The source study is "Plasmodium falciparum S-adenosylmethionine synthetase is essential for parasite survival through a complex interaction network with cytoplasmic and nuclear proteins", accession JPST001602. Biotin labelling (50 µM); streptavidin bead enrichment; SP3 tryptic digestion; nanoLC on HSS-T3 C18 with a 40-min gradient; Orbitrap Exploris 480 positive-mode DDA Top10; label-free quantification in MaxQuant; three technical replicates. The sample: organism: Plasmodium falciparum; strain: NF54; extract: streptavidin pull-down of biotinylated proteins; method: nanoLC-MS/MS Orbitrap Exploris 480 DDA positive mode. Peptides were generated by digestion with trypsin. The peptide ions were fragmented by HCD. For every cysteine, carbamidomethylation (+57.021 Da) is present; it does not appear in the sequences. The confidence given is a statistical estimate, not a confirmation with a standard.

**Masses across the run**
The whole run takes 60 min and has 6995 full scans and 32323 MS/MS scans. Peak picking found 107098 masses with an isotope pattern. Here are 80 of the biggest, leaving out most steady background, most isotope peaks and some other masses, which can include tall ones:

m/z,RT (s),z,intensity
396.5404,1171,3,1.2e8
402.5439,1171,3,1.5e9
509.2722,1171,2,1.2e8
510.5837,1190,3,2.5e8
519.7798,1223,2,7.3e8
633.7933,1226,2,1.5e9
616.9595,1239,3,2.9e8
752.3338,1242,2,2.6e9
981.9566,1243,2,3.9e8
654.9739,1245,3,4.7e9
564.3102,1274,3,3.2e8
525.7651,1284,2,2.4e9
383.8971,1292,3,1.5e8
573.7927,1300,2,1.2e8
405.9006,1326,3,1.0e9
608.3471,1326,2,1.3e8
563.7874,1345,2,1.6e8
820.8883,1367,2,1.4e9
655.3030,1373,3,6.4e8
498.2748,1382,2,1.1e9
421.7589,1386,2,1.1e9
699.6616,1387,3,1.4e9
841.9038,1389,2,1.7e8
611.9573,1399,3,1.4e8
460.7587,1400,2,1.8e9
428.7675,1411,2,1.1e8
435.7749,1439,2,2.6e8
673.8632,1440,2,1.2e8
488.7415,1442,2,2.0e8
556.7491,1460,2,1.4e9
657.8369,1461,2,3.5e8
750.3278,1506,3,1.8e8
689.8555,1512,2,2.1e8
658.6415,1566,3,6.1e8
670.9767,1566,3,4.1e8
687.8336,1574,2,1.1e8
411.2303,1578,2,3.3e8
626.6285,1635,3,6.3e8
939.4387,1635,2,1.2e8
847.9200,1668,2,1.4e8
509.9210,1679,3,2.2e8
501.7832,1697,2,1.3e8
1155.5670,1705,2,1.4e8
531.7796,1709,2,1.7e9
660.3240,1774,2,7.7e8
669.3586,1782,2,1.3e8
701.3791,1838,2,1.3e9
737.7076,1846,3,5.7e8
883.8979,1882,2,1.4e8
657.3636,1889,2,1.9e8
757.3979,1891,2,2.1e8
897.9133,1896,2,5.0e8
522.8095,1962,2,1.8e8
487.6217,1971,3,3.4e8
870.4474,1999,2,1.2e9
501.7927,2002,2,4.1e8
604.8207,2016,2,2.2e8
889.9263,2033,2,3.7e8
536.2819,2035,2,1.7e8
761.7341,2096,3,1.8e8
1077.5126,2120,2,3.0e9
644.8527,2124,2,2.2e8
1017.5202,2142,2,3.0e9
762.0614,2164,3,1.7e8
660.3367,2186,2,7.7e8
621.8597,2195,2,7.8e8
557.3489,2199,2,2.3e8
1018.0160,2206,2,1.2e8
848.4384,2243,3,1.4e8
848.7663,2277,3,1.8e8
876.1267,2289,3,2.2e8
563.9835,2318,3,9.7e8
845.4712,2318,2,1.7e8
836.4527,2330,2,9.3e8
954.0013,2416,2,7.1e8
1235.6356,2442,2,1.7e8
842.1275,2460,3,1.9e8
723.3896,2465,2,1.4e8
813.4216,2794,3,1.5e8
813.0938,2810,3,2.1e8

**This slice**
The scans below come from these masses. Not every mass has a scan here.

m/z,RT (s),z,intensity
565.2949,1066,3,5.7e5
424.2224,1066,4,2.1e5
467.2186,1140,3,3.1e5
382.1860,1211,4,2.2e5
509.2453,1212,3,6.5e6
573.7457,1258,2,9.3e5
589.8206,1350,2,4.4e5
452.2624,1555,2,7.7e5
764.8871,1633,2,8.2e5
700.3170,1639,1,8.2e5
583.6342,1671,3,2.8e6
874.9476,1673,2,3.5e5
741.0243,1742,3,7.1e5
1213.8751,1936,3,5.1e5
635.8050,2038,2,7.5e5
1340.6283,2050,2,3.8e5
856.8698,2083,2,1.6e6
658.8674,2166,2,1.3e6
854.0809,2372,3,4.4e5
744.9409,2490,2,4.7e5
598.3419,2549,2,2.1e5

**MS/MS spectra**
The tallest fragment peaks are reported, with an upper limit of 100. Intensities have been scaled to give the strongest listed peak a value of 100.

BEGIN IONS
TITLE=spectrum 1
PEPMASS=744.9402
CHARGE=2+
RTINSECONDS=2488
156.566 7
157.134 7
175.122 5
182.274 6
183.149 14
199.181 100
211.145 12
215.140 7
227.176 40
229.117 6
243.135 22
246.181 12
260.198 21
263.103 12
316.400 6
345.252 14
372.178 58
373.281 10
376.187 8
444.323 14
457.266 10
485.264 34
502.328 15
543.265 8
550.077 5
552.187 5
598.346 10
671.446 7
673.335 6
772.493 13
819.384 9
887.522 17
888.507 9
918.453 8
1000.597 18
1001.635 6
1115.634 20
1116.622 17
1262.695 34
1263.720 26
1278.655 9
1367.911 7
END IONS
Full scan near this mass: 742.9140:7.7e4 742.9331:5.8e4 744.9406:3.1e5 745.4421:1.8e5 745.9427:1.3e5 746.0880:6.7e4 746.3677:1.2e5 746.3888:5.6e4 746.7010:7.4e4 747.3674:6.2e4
Proposed sequence: LIFDLDTNIVVVK, probability 0.99
Peak assignments: 199.18 (a2), 227.18 (b2), 229.12 (DL internal), 246.18 (y2), 263.10 (FD internal), 345.25 (y3), 376.19 (IFD internal), 444.32 (y4), 671.45 (y6), 772.49 (y7), 887.52 (y8), 1000.60 (y9), 1115.63 (y10), 1262.70 (y11)

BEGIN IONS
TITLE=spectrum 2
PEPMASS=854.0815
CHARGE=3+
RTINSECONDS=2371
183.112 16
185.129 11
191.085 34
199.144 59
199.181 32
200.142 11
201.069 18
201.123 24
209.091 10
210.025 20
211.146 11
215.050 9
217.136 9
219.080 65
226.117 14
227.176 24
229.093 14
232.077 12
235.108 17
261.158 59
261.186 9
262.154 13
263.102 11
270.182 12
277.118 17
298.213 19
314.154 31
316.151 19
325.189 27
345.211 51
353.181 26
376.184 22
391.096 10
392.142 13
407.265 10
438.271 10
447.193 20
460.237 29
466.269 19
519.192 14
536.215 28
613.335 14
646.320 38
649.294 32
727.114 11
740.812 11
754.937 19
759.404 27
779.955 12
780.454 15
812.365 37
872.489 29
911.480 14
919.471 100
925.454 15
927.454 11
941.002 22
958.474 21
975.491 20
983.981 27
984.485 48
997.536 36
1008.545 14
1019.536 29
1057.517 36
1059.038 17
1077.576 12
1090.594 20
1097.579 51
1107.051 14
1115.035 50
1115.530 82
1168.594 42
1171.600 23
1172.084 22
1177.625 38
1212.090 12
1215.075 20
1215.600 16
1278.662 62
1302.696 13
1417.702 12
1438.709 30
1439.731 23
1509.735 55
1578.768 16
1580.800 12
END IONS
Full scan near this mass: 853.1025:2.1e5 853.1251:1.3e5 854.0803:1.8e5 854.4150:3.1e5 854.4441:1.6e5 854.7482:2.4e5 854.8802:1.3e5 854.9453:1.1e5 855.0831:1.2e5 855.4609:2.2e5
Proposed sequence: MSIDFEPFRPINTSLYLCDNK, probability 0.99
Peak assignments: 191.09 (a2), 201.07 (b2-H2O), 219.08 (b2), 261.16 (y2), 314.15 (b3-H2O), 316.15 (y5-H2O 2+), 325.19 (PIN internal), 376.18 (y3), 447.19 (b4), 519.19 (y4-NH3), 536.22 (y4), 649.29 (y5), 812.37 (y6), 919.47 (y15 2+), 925.45 (y7), 975.49 (y16-NH3 2+), 983.98 (y16 2+), 984.49 (y16 2+ isotope), 1057.52 (y17 2+), 1115.04 (y18 2+), 1115.53 (y18 2+ isotope), 1171.60 (y19 2+), 1215.08 (y20 2+)

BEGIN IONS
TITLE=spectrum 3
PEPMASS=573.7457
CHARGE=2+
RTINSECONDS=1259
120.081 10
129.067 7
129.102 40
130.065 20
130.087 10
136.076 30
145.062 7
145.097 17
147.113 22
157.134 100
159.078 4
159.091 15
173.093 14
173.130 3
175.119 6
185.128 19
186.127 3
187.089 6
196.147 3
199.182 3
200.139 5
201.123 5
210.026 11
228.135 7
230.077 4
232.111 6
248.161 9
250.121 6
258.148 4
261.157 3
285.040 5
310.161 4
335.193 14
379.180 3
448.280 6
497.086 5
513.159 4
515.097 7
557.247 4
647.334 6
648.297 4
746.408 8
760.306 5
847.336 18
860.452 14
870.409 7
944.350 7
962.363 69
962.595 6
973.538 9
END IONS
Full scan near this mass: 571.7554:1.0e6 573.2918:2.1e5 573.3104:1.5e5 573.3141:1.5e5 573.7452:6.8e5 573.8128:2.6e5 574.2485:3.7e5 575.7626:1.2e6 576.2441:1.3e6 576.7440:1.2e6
Proposed sequence: no confident match

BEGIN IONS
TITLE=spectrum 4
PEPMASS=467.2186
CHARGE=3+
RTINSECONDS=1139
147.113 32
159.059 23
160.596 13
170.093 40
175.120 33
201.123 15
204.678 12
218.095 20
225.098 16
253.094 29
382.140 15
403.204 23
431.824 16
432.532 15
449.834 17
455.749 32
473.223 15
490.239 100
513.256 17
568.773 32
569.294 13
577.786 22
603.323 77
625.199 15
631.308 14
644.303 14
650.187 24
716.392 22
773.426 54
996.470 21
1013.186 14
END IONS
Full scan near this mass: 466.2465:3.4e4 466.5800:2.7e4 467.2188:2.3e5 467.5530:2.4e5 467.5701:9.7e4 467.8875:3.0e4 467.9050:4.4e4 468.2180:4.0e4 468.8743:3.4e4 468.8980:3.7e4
Proposed sequence: NMEDHGILSNNR, probability 0.99
Peak assignments: 175.12 (y1), 201.12 (LS internal), 218.10 (a2), 225.10 (DH-CO internal), 253.09 (DH internal), 382.14 (EDH internal), 403.20 (y3), 455.75 (y8 2+), 490.24 (y4), 513.26 (y9 2+), 568.77 (y10-H2O 2+), 577.79 (y10 2+), 603.32 (y5), 716.39 (y6), 773.43 (y7)

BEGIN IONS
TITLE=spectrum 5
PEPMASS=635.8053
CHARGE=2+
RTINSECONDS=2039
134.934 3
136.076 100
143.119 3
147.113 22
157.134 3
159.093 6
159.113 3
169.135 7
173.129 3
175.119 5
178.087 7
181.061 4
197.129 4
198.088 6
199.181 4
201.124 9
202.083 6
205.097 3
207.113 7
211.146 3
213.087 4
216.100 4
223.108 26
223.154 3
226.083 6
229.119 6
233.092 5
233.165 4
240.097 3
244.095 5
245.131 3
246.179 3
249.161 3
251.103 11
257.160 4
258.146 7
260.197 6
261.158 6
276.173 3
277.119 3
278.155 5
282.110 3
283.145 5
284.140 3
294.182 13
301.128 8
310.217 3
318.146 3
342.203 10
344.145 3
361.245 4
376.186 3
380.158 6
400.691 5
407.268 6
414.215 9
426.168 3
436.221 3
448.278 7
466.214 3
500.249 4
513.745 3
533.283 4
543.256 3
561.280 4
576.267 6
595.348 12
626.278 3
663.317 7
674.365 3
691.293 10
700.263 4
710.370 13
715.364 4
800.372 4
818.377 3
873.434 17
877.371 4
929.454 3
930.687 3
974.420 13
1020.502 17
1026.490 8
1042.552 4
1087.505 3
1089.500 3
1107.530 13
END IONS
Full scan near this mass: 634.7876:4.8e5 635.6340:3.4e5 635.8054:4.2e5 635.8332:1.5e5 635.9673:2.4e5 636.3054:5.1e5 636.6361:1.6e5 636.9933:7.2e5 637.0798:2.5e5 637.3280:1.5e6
Proposed sequence: YSFYDFSTLK, probability 0.99
Peak assignments: 136.08 (imm(Y)), 147.11 (y1), 223.11 (a2), 233.09 (b2-H2O), 251.10 (b2), 260.20 (y2), 361.25 (y3), 380.16 (b3-H2O), 426.17 (FYD internal), 448.28 (y4), 595.35 (y5), 710.37 (y6), 873.43 (y7), 1020.50 (y8), 1107.53 (y9)

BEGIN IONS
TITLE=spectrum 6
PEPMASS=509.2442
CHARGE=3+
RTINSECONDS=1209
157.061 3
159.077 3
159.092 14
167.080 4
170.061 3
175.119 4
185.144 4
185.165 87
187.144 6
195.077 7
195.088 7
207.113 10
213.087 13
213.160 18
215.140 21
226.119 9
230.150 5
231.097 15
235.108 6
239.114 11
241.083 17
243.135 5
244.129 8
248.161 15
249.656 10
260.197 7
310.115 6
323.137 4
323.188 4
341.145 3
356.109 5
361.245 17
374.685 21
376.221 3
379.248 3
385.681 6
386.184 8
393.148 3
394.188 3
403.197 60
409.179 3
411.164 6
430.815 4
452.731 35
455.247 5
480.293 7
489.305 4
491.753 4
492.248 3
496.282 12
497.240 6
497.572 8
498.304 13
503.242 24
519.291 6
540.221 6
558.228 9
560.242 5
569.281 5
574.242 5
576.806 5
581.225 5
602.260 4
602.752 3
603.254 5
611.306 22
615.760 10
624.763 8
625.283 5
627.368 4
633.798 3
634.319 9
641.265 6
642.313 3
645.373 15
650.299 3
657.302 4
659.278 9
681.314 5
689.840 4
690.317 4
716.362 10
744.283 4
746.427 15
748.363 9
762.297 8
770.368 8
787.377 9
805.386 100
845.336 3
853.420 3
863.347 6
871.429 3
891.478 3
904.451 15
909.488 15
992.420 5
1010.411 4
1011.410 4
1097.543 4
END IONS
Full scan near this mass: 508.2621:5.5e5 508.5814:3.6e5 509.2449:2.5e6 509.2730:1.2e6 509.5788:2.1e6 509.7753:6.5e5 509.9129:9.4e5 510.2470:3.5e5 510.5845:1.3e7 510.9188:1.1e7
Proposed sequence: EEDDKYTFHTLK, probability 0.99
Peak assignments: 231.10 (a2), 241.08 (b2-H2O), 249.66 (y4 2+), 260.20 (y2), 323.19 (y5 2+), 356.11 (b3-H2O), 361.25 (y3), 386.18 (TFH internal), 455.25 (y7 2+), 480.29 (y4-H2O), 498.30 (y4), 503.24 (p-H2O 3+), 519.29 (y8 2+), 574.24 (b9-H2O 2+), 576.81 (y9 2+), 624.76 (b10-H2O 2+), 627.37 (y5-H2O), 634.32 (y10 2+), 645.37 (y5), 681.31 (b11-H2O 2+), 689.84 (y11-H2O 2+), 690.32 (b11 2+), 746.43 (y6), 762.30 (b6-H2O), 863.35 (b7-H2O), 891.48 (y7-H2O), 909.49 (y7), 1010.41 (b8-H2O), 1011.41 (b8-NH3)

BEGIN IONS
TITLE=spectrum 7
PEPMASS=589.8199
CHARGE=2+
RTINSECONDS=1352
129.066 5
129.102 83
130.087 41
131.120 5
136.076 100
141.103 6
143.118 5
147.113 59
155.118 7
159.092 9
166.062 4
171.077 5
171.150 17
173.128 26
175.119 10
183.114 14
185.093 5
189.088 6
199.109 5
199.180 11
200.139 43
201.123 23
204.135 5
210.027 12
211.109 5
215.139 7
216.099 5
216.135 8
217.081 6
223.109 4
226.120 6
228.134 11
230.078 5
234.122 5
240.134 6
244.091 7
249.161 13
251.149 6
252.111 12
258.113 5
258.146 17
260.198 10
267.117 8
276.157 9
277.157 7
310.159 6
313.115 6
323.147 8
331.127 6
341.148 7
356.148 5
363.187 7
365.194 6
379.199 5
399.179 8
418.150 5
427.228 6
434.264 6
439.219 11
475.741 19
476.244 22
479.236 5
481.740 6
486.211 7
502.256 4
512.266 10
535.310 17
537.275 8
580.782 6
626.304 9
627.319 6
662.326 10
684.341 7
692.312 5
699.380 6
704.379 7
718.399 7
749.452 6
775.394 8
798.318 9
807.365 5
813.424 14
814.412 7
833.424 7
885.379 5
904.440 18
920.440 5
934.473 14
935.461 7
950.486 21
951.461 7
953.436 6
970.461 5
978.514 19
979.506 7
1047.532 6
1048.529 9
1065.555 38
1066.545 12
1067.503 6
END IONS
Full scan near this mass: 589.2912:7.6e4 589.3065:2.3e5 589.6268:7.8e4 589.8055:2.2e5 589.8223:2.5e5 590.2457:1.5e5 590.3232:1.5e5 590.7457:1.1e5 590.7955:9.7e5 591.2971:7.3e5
Proposed sequence: ISDNTITSSIK, probability 0.99
Peak assignments: 129.10 (y1-H2O), 130.09 (y1-NH3), 147.11 (y1), 173.13 (a2), 183.11 (b2-H2O), 201.12 (b2), 260.20 (y2), 313.12 (DNT-H2O internal), 331.13 (DNT internal), 434.26 (y4), 535.31 (y5), 749.45 (y7), 978.51 (y9), 1047.53 (y10-H2O), 1048.53 (y10-NH3), 1065.56 (y10)

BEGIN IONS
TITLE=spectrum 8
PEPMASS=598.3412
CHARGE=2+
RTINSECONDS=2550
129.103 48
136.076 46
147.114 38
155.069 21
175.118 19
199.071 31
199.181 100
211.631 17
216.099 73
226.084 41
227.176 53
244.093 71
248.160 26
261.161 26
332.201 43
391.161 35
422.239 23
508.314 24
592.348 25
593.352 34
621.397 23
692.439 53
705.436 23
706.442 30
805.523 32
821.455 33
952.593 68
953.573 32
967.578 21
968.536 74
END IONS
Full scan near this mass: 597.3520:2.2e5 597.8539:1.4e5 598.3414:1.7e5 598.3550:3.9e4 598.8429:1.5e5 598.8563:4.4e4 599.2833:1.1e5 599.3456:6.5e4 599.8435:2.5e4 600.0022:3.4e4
Proposed sequence: NEFLALFLTK, probability 0.99
Peak assignments: 129.10 (y1-H2O), 147.11 (y1), 216.10 (a2), 226.08 (b2-H2O), 244.09 (b2), 248.16 (y2), 261.16 (FL internal), 391.16 (b3), 508.31 (y4), 621.40 (y5), 692.44 (y6), 805.52 (y7), 952.59 (y8)

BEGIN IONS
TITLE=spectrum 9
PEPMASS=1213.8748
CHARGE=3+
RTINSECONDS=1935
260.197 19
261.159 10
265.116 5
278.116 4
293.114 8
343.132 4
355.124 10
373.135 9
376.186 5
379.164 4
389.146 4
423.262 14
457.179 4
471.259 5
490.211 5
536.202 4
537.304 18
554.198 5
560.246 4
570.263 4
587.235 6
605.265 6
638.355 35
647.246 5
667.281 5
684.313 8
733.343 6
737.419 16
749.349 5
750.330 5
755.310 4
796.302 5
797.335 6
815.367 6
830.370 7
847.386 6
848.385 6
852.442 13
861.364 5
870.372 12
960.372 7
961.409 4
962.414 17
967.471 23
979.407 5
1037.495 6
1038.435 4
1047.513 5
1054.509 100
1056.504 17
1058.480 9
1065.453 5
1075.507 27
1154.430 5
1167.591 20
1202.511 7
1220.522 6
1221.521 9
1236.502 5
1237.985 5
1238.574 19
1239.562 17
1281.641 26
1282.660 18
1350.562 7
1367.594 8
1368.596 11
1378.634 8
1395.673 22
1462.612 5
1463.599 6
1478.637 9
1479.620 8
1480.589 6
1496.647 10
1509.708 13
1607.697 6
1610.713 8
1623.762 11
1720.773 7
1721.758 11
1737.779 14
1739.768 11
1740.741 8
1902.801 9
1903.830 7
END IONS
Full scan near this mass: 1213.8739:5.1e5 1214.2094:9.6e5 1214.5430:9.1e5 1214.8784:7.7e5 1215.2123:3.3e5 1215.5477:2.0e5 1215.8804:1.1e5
Proposed sequence: FLDDNKNDLYEENEYNNNNNISDDVTNYIK, probability 0.99
Peak assignments: 260.20 (y2), 261.16 (b2), 265.12 (YE-CO internal), 278.12 (YN internal), 293.11 (YE internal), 355.12 (EEN-H2O internal), 373.14 (EEN internal), 376.19 (b3), 379.16 (TNY internal), 423.26 (y3), 457.18 (NNNN internal), 471.26 (KNDL internal), 536.20 (YEEN internal), 537.30 (y4), 587.24 (b5-H2O), 605.27 (b5), 638.36 (y5), 684.31 (b11 2+), 733.34 (b6), 737.42 (y6), 797.34 (b13-NH3 2+), 830.37 (b7-NH3), 847.39 (b7), 848.39 (b7 isotope), 852.44 (y7), 861.36 (b14-H2O 2+), 870.37 (b14 2+), 962.41 (b8), 967.47 (y8), 1037.50 (y9-NH3), 1047.51 (a9), 1054.51 (y9), 1058.48 (b9-NH3), 1075.51 (b9), 1167.59 (y10), 1221.52 (b10-NH3), 1238.57 (b10), 1281.64 (y11), 1350.56 (b11-NH3), 1367.59 (b11), 1368.60 (b11 isotope), 1378.63 (y12-NH3), 1395.67 (y12), 1478.64 (b12-H2O), 1479.62 (b12-NH3), 1496.65 (b12), 1509.71 (y13), 1610.71 (b13), 1623.76 (y14), 1720.77 (y15-NH3), 1721.76 (b14-H2O), 1737.78 (y15), 1739.77 (b14), 1902.80 (b15)

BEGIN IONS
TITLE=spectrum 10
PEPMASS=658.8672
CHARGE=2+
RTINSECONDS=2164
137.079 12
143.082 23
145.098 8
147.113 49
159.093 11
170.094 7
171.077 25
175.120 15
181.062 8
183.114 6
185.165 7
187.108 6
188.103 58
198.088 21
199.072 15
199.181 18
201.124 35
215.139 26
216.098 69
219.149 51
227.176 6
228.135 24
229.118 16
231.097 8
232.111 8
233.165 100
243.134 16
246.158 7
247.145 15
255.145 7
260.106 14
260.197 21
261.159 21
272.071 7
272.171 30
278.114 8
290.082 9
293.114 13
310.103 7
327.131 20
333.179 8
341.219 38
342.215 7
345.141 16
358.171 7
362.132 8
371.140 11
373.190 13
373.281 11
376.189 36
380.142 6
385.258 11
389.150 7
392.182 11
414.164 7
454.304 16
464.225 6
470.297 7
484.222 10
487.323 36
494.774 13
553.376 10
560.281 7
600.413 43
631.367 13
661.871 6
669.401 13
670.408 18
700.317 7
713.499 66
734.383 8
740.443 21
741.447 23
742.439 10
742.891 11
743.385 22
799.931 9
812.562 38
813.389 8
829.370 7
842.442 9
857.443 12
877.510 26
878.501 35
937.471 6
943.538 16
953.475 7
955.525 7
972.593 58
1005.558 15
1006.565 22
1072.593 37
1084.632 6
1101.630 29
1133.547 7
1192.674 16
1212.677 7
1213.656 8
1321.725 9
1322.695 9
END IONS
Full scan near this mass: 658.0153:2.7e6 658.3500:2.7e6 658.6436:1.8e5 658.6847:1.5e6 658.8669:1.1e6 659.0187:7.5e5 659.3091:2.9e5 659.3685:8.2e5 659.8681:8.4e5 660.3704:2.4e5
Proposed sequence: NTECVIINLIK, probability 0.99
Peak assignments: 147.11 (y1), 188.10 (a2), 198.09 (b2-H2O), 199.07 (b2-NH3), 216.10 (b2), 260.20 (y2), 327.13 (b3-H2O), 341.22 (IIN internal), 345.14 (b3), 371.14 (ECV-H2O internal), 373.19 (CVI internal), 373.28 (y3), 389.15 (ECV internal), 454.30 (IINL internal), 470.30 (y4-NH3), 487.32 (y4), 600.41 (y5), 713.50 (y6), 812.56 (y7), 813.39 (b7-NH3), 972.59 (y8), 1101.63 (y9)
Probably mixed in: FIDIYESVQHAGNIIPR, charge 3, m/z 658.02; its peaks: 175.12 (y1), 261.16 (b2), 272.17 (y2), 376.19 (b3), 385.26 (y3), 669.40 (y6), 740.44 (y7), 1005.56 (y9)

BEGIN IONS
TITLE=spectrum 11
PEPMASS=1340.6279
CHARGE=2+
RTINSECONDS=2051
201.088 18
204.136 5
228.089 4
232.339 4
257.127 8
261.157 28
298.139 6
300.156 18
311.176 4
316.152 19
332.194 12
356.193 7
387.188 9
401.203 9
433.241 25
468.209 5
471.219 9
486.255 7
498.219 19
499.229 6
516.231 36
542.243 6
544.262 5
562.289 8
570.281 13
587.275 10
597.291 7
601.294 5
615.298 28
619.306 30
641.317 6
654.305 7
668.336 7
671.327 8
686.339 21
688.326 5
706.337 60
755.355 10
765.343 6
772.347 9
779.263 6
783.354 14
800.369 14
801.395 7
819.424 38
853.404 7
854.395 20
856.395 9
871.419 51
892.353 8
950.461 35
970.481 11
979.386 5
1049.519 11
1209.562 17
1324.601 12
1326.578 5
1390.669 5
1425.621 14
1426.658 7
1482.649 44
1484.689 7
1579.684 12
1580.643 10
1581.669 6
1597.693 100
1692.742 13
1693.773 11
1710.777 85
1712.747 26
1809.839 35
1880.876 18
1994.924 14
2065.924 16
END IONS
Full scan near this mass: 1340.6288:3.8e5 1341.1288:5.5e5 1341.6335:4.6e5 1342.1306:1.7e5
Proposed sequence: AEVTDVANAVLDGTDCVMLSGETAGGK, probability 0.99
Peak assignments: 201.09 (b2), 204.14 (y2), 257.13 (ANA internal), 261.16 (y3), 298.14 (VTD-H2O internal), 300.16 (b3), 316.15 (VTD internal), 332.19 (y4), 356.19 (VANA internal), 387.19 (TDVA internal), 401.20 (b4), 433.24 (y5), 498.22 (b5-H2O), 516.23 (b5), 562.29 (y6), 597.29 (b6-H2O), 601.29 (y7-H2O), 615.30 (b6), 619.31 (y7), 668.34 (b7-H2O), 686.34 (b7), 688.33 (y8-H2O), 706.34 (y8), 783.35 (b8-NH3), 800.37 (b8), 819.42 (y9), 853.40 (b9-H2O), 854.40 (b9-NH3), 871.42 (b9), 950.46 (y10), 970.48 (b10), 1049.52 (y11), 1209.56 (y12), 1324.60 (y13), 1425.62 (y14), 1482.65 (y15), 1579.68 (y16-H2O), 1580.64 (y16-NH3), 1597.69 (y16), 1692.74 (y17-H2O), 1710.78 (y17), 1809.84 (y18), 1880.88 (y19), 1994.92 (y20), 2065.92 (y21)

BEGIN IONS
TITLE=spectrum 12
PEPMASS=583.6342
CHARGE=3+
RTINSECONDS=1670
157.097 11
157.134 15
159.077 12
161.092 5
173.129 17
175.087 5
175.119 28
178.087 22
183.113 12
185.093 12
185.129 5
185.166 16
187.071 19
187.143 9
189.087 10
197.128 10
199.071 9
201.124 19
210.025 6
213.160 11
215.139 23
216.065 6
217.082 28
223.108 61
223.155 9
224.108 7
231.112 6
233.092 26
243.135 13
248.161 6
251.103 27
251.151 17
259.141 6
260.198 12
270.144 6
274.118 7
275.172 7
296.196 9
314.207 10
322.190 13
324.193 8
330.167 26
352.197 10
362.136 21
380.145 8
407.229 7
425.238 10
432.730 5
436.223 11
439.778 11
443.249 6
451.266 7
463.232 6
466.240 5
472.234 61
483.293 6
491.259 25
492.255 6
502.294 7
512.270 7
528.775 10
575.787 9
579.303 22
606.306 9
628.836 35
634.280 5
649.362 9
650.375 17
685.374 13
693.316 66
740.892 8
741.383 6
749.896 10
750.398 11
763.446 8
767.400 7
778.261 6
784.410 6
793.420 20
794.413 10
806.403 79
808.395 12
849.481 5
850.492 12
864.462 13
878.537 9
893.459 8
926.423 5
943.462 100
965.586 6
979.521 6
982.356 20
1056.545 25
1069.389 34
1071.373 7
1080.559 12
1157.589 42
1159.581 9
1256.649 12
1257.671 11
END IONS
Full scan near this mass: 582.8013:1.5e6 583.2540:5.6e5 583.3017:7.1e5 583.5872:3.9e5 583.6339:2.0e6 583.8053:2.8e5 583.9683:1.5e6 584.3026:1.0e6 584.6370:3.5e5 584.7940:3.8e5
Proposed sequence: YSEIVTIHLSDNTTR, probability 0.99
Peak assignments: 173.13 (VT-CO internal), 175.12 (y1), 183.11 (VT-H2O internal), 185.17 (IV-CO internal), 187.14 (TI-CO internal), 189.09 (SE-CO internal), 197.13 (TI-H2O internal), 199.07 (SE-H2O internal), 201.12 (VT internal), 213.16 (IV internal), 215.14 (TI internal), 217.08 (SE internal), 223.11 (a2), 223.16 (IH-CO internal), 233.09 (b2-H2O), 243.14 (EI internal), 251.10 (b2), 251.15 (IH internal), 259.14 (y2-NH3), 296.20 (IVT-H2O internal), 314.21 (IVT internal), 330.17 (SEI internal), 352.20 (TIH internal), 362.14 (b3-H2O), 380.15 (b3), 443.25 (EIVT internal), 451.27 (VTIH internal), 463.23 (y8-H2O 2+), 472.23 (y8 2+), 491.26 (y4), 528.78 (y9 2+), 579.30 (y10 2+), 628.84 (y11 2+), 685.37 (y12 2+), 693.32 (y6), 740.89 (y13-H2O 2+), 741.38 (y13-NH3 2+), 749.90 (y13 2+), 750.40 (y13 2+ isotope), 784.41 (y14-H2O 2+), 793.42 (y14 2+), 806.40 (y7), 926.42 (y8-NH3), 943.46 (y8), 1056.55 (y9), 1157.59 (y10), 1256.65 (y11)

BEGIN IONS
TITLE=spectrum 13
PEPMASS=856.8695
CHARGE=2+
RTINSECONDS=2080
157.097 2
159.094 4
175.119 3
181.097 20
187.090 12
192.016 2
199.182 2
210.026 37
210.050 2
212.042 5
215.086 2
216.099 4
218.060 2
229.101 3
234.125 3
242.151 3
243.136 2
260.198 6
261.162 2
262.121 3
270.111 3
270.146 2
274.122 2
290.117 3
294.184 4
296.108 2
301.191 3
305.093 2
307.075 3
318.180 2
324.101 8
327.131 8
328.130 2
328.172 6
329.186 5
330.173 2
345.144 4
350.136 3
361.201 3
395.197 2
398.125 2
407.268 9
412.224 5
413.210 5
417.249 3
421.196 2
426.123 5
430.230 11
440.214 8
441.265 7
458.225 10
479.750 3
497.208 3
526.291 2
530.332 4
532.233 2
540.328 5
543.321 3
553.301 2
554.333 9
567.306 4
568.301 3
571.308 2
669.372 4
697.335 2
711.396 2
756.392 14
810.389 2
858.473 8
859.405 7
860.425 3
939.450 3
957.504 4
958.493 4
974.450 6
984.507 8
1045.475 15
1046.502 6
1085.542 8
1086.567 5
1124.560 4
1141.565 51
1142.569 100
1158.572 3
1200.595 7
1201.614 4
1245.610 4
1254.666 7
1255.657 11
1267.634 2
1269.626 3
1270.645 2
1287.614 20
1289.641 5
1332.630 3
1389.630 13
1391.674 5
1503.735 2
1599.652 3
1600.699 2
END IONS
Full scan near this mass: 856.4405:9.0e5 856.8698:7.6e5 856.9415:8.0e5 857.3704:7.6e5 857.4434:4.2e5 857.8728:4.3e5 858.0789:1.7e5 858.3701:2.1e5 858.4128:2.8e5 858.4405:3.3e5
Proposed sequence: YCGSSLADYECLFK, probability 0.90
Peak assignments: 294.18 (y2), 296.11 (a2), 324.10 (b2), 407.27 (y3), 567.31 (y4), 859.41 (y6), 974.45 (y7), 1045.48 (y8), 1158.57 (y9), 1245.61 (y10), 1332.63 (y11), 1389.63 (y12)

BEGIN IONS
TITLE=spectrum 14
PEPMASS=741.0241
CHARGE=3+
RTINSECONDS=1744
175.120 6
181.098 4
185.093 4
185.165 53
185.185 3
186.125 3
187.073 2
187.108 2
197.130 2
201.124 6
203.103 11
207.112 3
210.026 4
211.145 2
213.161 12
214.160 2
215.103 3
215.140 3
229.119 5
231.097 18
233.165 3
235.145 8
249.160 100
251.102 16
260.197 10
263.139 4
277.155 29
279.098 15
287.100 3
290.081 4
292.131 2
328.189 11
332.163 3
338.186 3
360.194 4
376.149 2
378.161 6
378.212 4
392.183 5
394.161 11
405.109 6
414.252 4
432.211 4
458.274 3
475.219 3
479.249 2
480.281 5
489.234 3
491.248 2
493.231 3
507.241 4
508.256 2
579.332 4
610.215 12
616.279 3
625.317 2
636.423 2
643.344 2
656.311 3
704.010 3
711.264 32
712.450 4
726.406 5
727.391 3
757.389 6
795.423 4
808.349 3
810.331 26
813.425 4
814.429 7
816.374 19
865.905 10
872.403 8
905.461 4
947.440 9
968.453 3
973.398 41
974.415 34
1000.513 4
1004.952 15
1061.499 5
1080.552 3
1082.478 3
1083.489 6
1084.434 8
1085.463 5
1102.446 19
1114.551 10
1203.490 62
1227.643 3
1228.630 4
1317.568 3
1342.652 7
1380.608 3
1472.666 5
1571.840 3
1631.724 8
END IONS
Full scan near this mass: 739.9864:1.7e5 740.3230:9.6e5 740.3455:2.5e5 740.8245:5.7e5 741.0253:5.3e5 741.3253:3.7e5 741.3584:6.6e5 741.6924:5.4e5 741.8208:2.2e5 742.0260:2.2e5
Proposed sequence: VLDYVCEDINKDNYGYIK, probability 0.99
Peak assignments: 185.17 (a2), 213.16 (b2), 260.20 (y2), 328.19 (b3), 392.18 (LDY internal), 405.11 (CED internal), 480.28 (y4), 491.25 (b4), 643.34 (y5), 757.39 (y6), 816.37 (y13 2+), 865.91 (y14 2+), 872.40 (y7), 947.44 (y15 2+), 1000.51 (y8), 1004.95 (y16 2+), 1061.50 (y17 2+), 1114.55 (y9), 1227.64 (y10), 1342.65 (y11), 1631.72 (y13)

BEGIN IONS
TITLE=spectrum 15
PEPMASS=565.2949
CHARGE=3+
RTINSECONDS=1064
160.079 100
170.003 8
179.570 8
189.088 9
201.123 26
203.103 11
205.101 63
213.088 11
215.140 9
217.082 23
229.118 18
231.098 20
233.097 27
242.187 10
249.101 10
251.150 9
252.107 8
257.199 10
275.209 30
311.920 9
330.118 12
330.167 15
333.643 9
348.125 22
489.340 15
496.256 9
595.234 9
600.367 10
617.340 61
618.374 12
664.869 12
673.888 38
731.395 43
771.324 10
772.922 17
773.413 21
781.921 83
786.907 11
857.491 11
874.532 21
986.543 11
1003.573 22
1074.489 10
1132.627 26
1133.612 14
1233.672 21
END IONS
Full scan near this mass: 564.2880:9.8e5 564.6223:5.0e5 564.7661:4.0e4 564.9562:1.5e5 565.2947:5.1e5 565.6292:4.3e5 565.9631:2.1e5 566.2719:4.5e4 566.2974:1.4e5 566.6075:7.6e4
Proposed sequence: MTDLTEEQKETLKK, probability 0.99
Peak assignments: 189.09 (TD-CO internal), 201.12 (DL-CO internal), 203.10 (TE-CO internal), 205.10 (a2), 213.09 (TE-H2O internal), 215.14 (LT internal), 217.08 (TD internal), 229.12 (DL internal), 231.10 (TE internal), 233.10 (b2), 242.19 (LK internal), 257.20 (y2-H2O), 275.21 (y2), 330.12 (b3-H2O), 330.17 (TDL internal), 348.13 (b3), 489.34 (y4), 600.37 (y5-H2O), 617.34 (y10 2+), 664.87 (y11-H2O 2+), 673.89 (y11 2+), 731.40 (y12 2+), 772.92 (y13-H2O 2+), 773.41 (y13-NH3 2+), 781.92 (y13 2+), 874.53 (y7), 986.54 (y8-NH3), 1003.57 (y8), 1132.63 (y9), 1233.67 (y10)

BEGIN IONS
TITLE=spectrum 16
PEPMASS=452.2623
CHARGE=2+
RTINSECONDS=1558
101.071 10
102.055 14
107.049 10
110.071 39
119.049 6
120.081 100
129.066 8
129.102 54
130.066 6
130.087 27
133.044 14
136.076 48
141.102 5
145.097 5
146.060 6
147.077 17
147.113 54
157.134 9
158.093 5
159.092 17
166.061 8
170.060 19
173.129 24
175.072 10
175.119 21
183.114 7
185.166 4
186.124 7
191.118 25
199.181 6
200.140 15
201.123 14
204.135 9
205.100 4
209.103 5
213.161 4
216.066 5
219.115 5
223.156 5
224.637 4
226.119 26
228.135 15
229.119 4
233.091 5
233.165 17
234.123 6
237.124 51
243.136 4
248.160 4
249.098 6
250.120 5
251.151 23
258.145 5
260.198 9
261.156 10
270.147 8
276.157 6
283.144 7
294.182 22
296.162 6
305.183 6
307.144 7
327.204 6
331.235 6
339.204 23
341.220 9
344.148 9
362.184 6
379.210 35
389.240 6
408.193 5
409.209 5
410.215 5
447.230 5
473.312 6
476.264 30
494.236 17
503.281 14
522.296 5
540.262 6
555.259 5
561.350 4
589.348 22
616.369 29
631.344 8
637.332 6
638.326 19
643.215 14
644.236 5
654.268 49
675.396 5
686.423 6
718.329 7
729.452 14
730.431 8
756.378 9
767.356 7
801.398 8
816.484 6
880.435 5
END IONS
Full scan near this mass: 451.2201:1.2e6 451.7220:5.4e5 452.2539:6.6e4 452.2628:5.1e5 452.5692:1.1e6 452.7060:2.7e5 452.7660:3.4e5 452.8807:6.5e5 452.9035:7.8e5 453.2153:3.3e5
Proposed sequence: SSILNLEK, probability 0.45; SSILNIEK, probability 0.45
These differ only by I and L, which have the same mass.
Peak assignments under the best match: 102.06 (imm(E)), 129.10 (y1-H2O), 130.09 (y1-NH3), 147.08 (a2), 147.11 (y1), 175.07 (b2), 258.15 (y2-H2O), 270.15 (b3-H2O), 276.16 (y2), 389.24 (y3), 503.28 (y4), 616.37 (y5), 729.45 (y6), 816.48 (y7)
Probably mixed in: IHPQIICDGFR, charge 3, m/z 452.57; its peaks: 175.12 (y1), 251.15 (b2), 379.21 (y3), 476.26 (b4), 494.24 (y4), 589.35 (b5), 654.27 (y5), 767.36 (y6), 880.44 (y7)

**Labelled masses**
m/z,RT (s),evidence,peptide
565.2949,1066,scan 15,MTDLTEEQKETLKK
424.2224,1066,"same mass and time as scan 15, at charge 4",MTDLTEEQKETLKK
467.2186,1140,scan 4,NMEDHGILSNNR
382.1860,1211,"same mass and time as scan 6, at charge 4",EEDDKYTFHTLK
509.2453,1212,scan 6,EEDDKYTFHTLK
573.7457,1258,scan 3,unassigned
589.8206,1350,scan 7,ISDNTITSSIK
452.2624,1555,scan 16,SSILNLEK (I or L uncertain)
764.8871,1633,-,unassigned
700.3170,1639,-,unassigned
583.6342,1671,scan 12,YSEIVTIHLSDNTTR
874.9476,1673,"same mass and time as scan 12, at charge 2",YSEIVTIHLSDNTTR
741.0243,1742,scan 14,VLDYVCEDINKDNYGYIK
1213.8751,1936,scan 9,FLDDNKNDLYEENEYNNNNNISDDVTNYIK
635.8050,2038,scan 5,YSFYDFSTLK
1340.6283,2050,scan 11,AEVTDVANAVLDGTDCVMLSGETAGGK
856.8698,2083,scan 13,YCGSSLADYECLFK
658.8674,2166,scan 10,NTECVIINLIK
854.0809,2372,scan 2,MSIDFEPFRPINTSLYLCDNK
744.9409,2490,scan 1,LIFDLDTNIVVVK
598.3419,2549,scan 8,NEFLALFLTK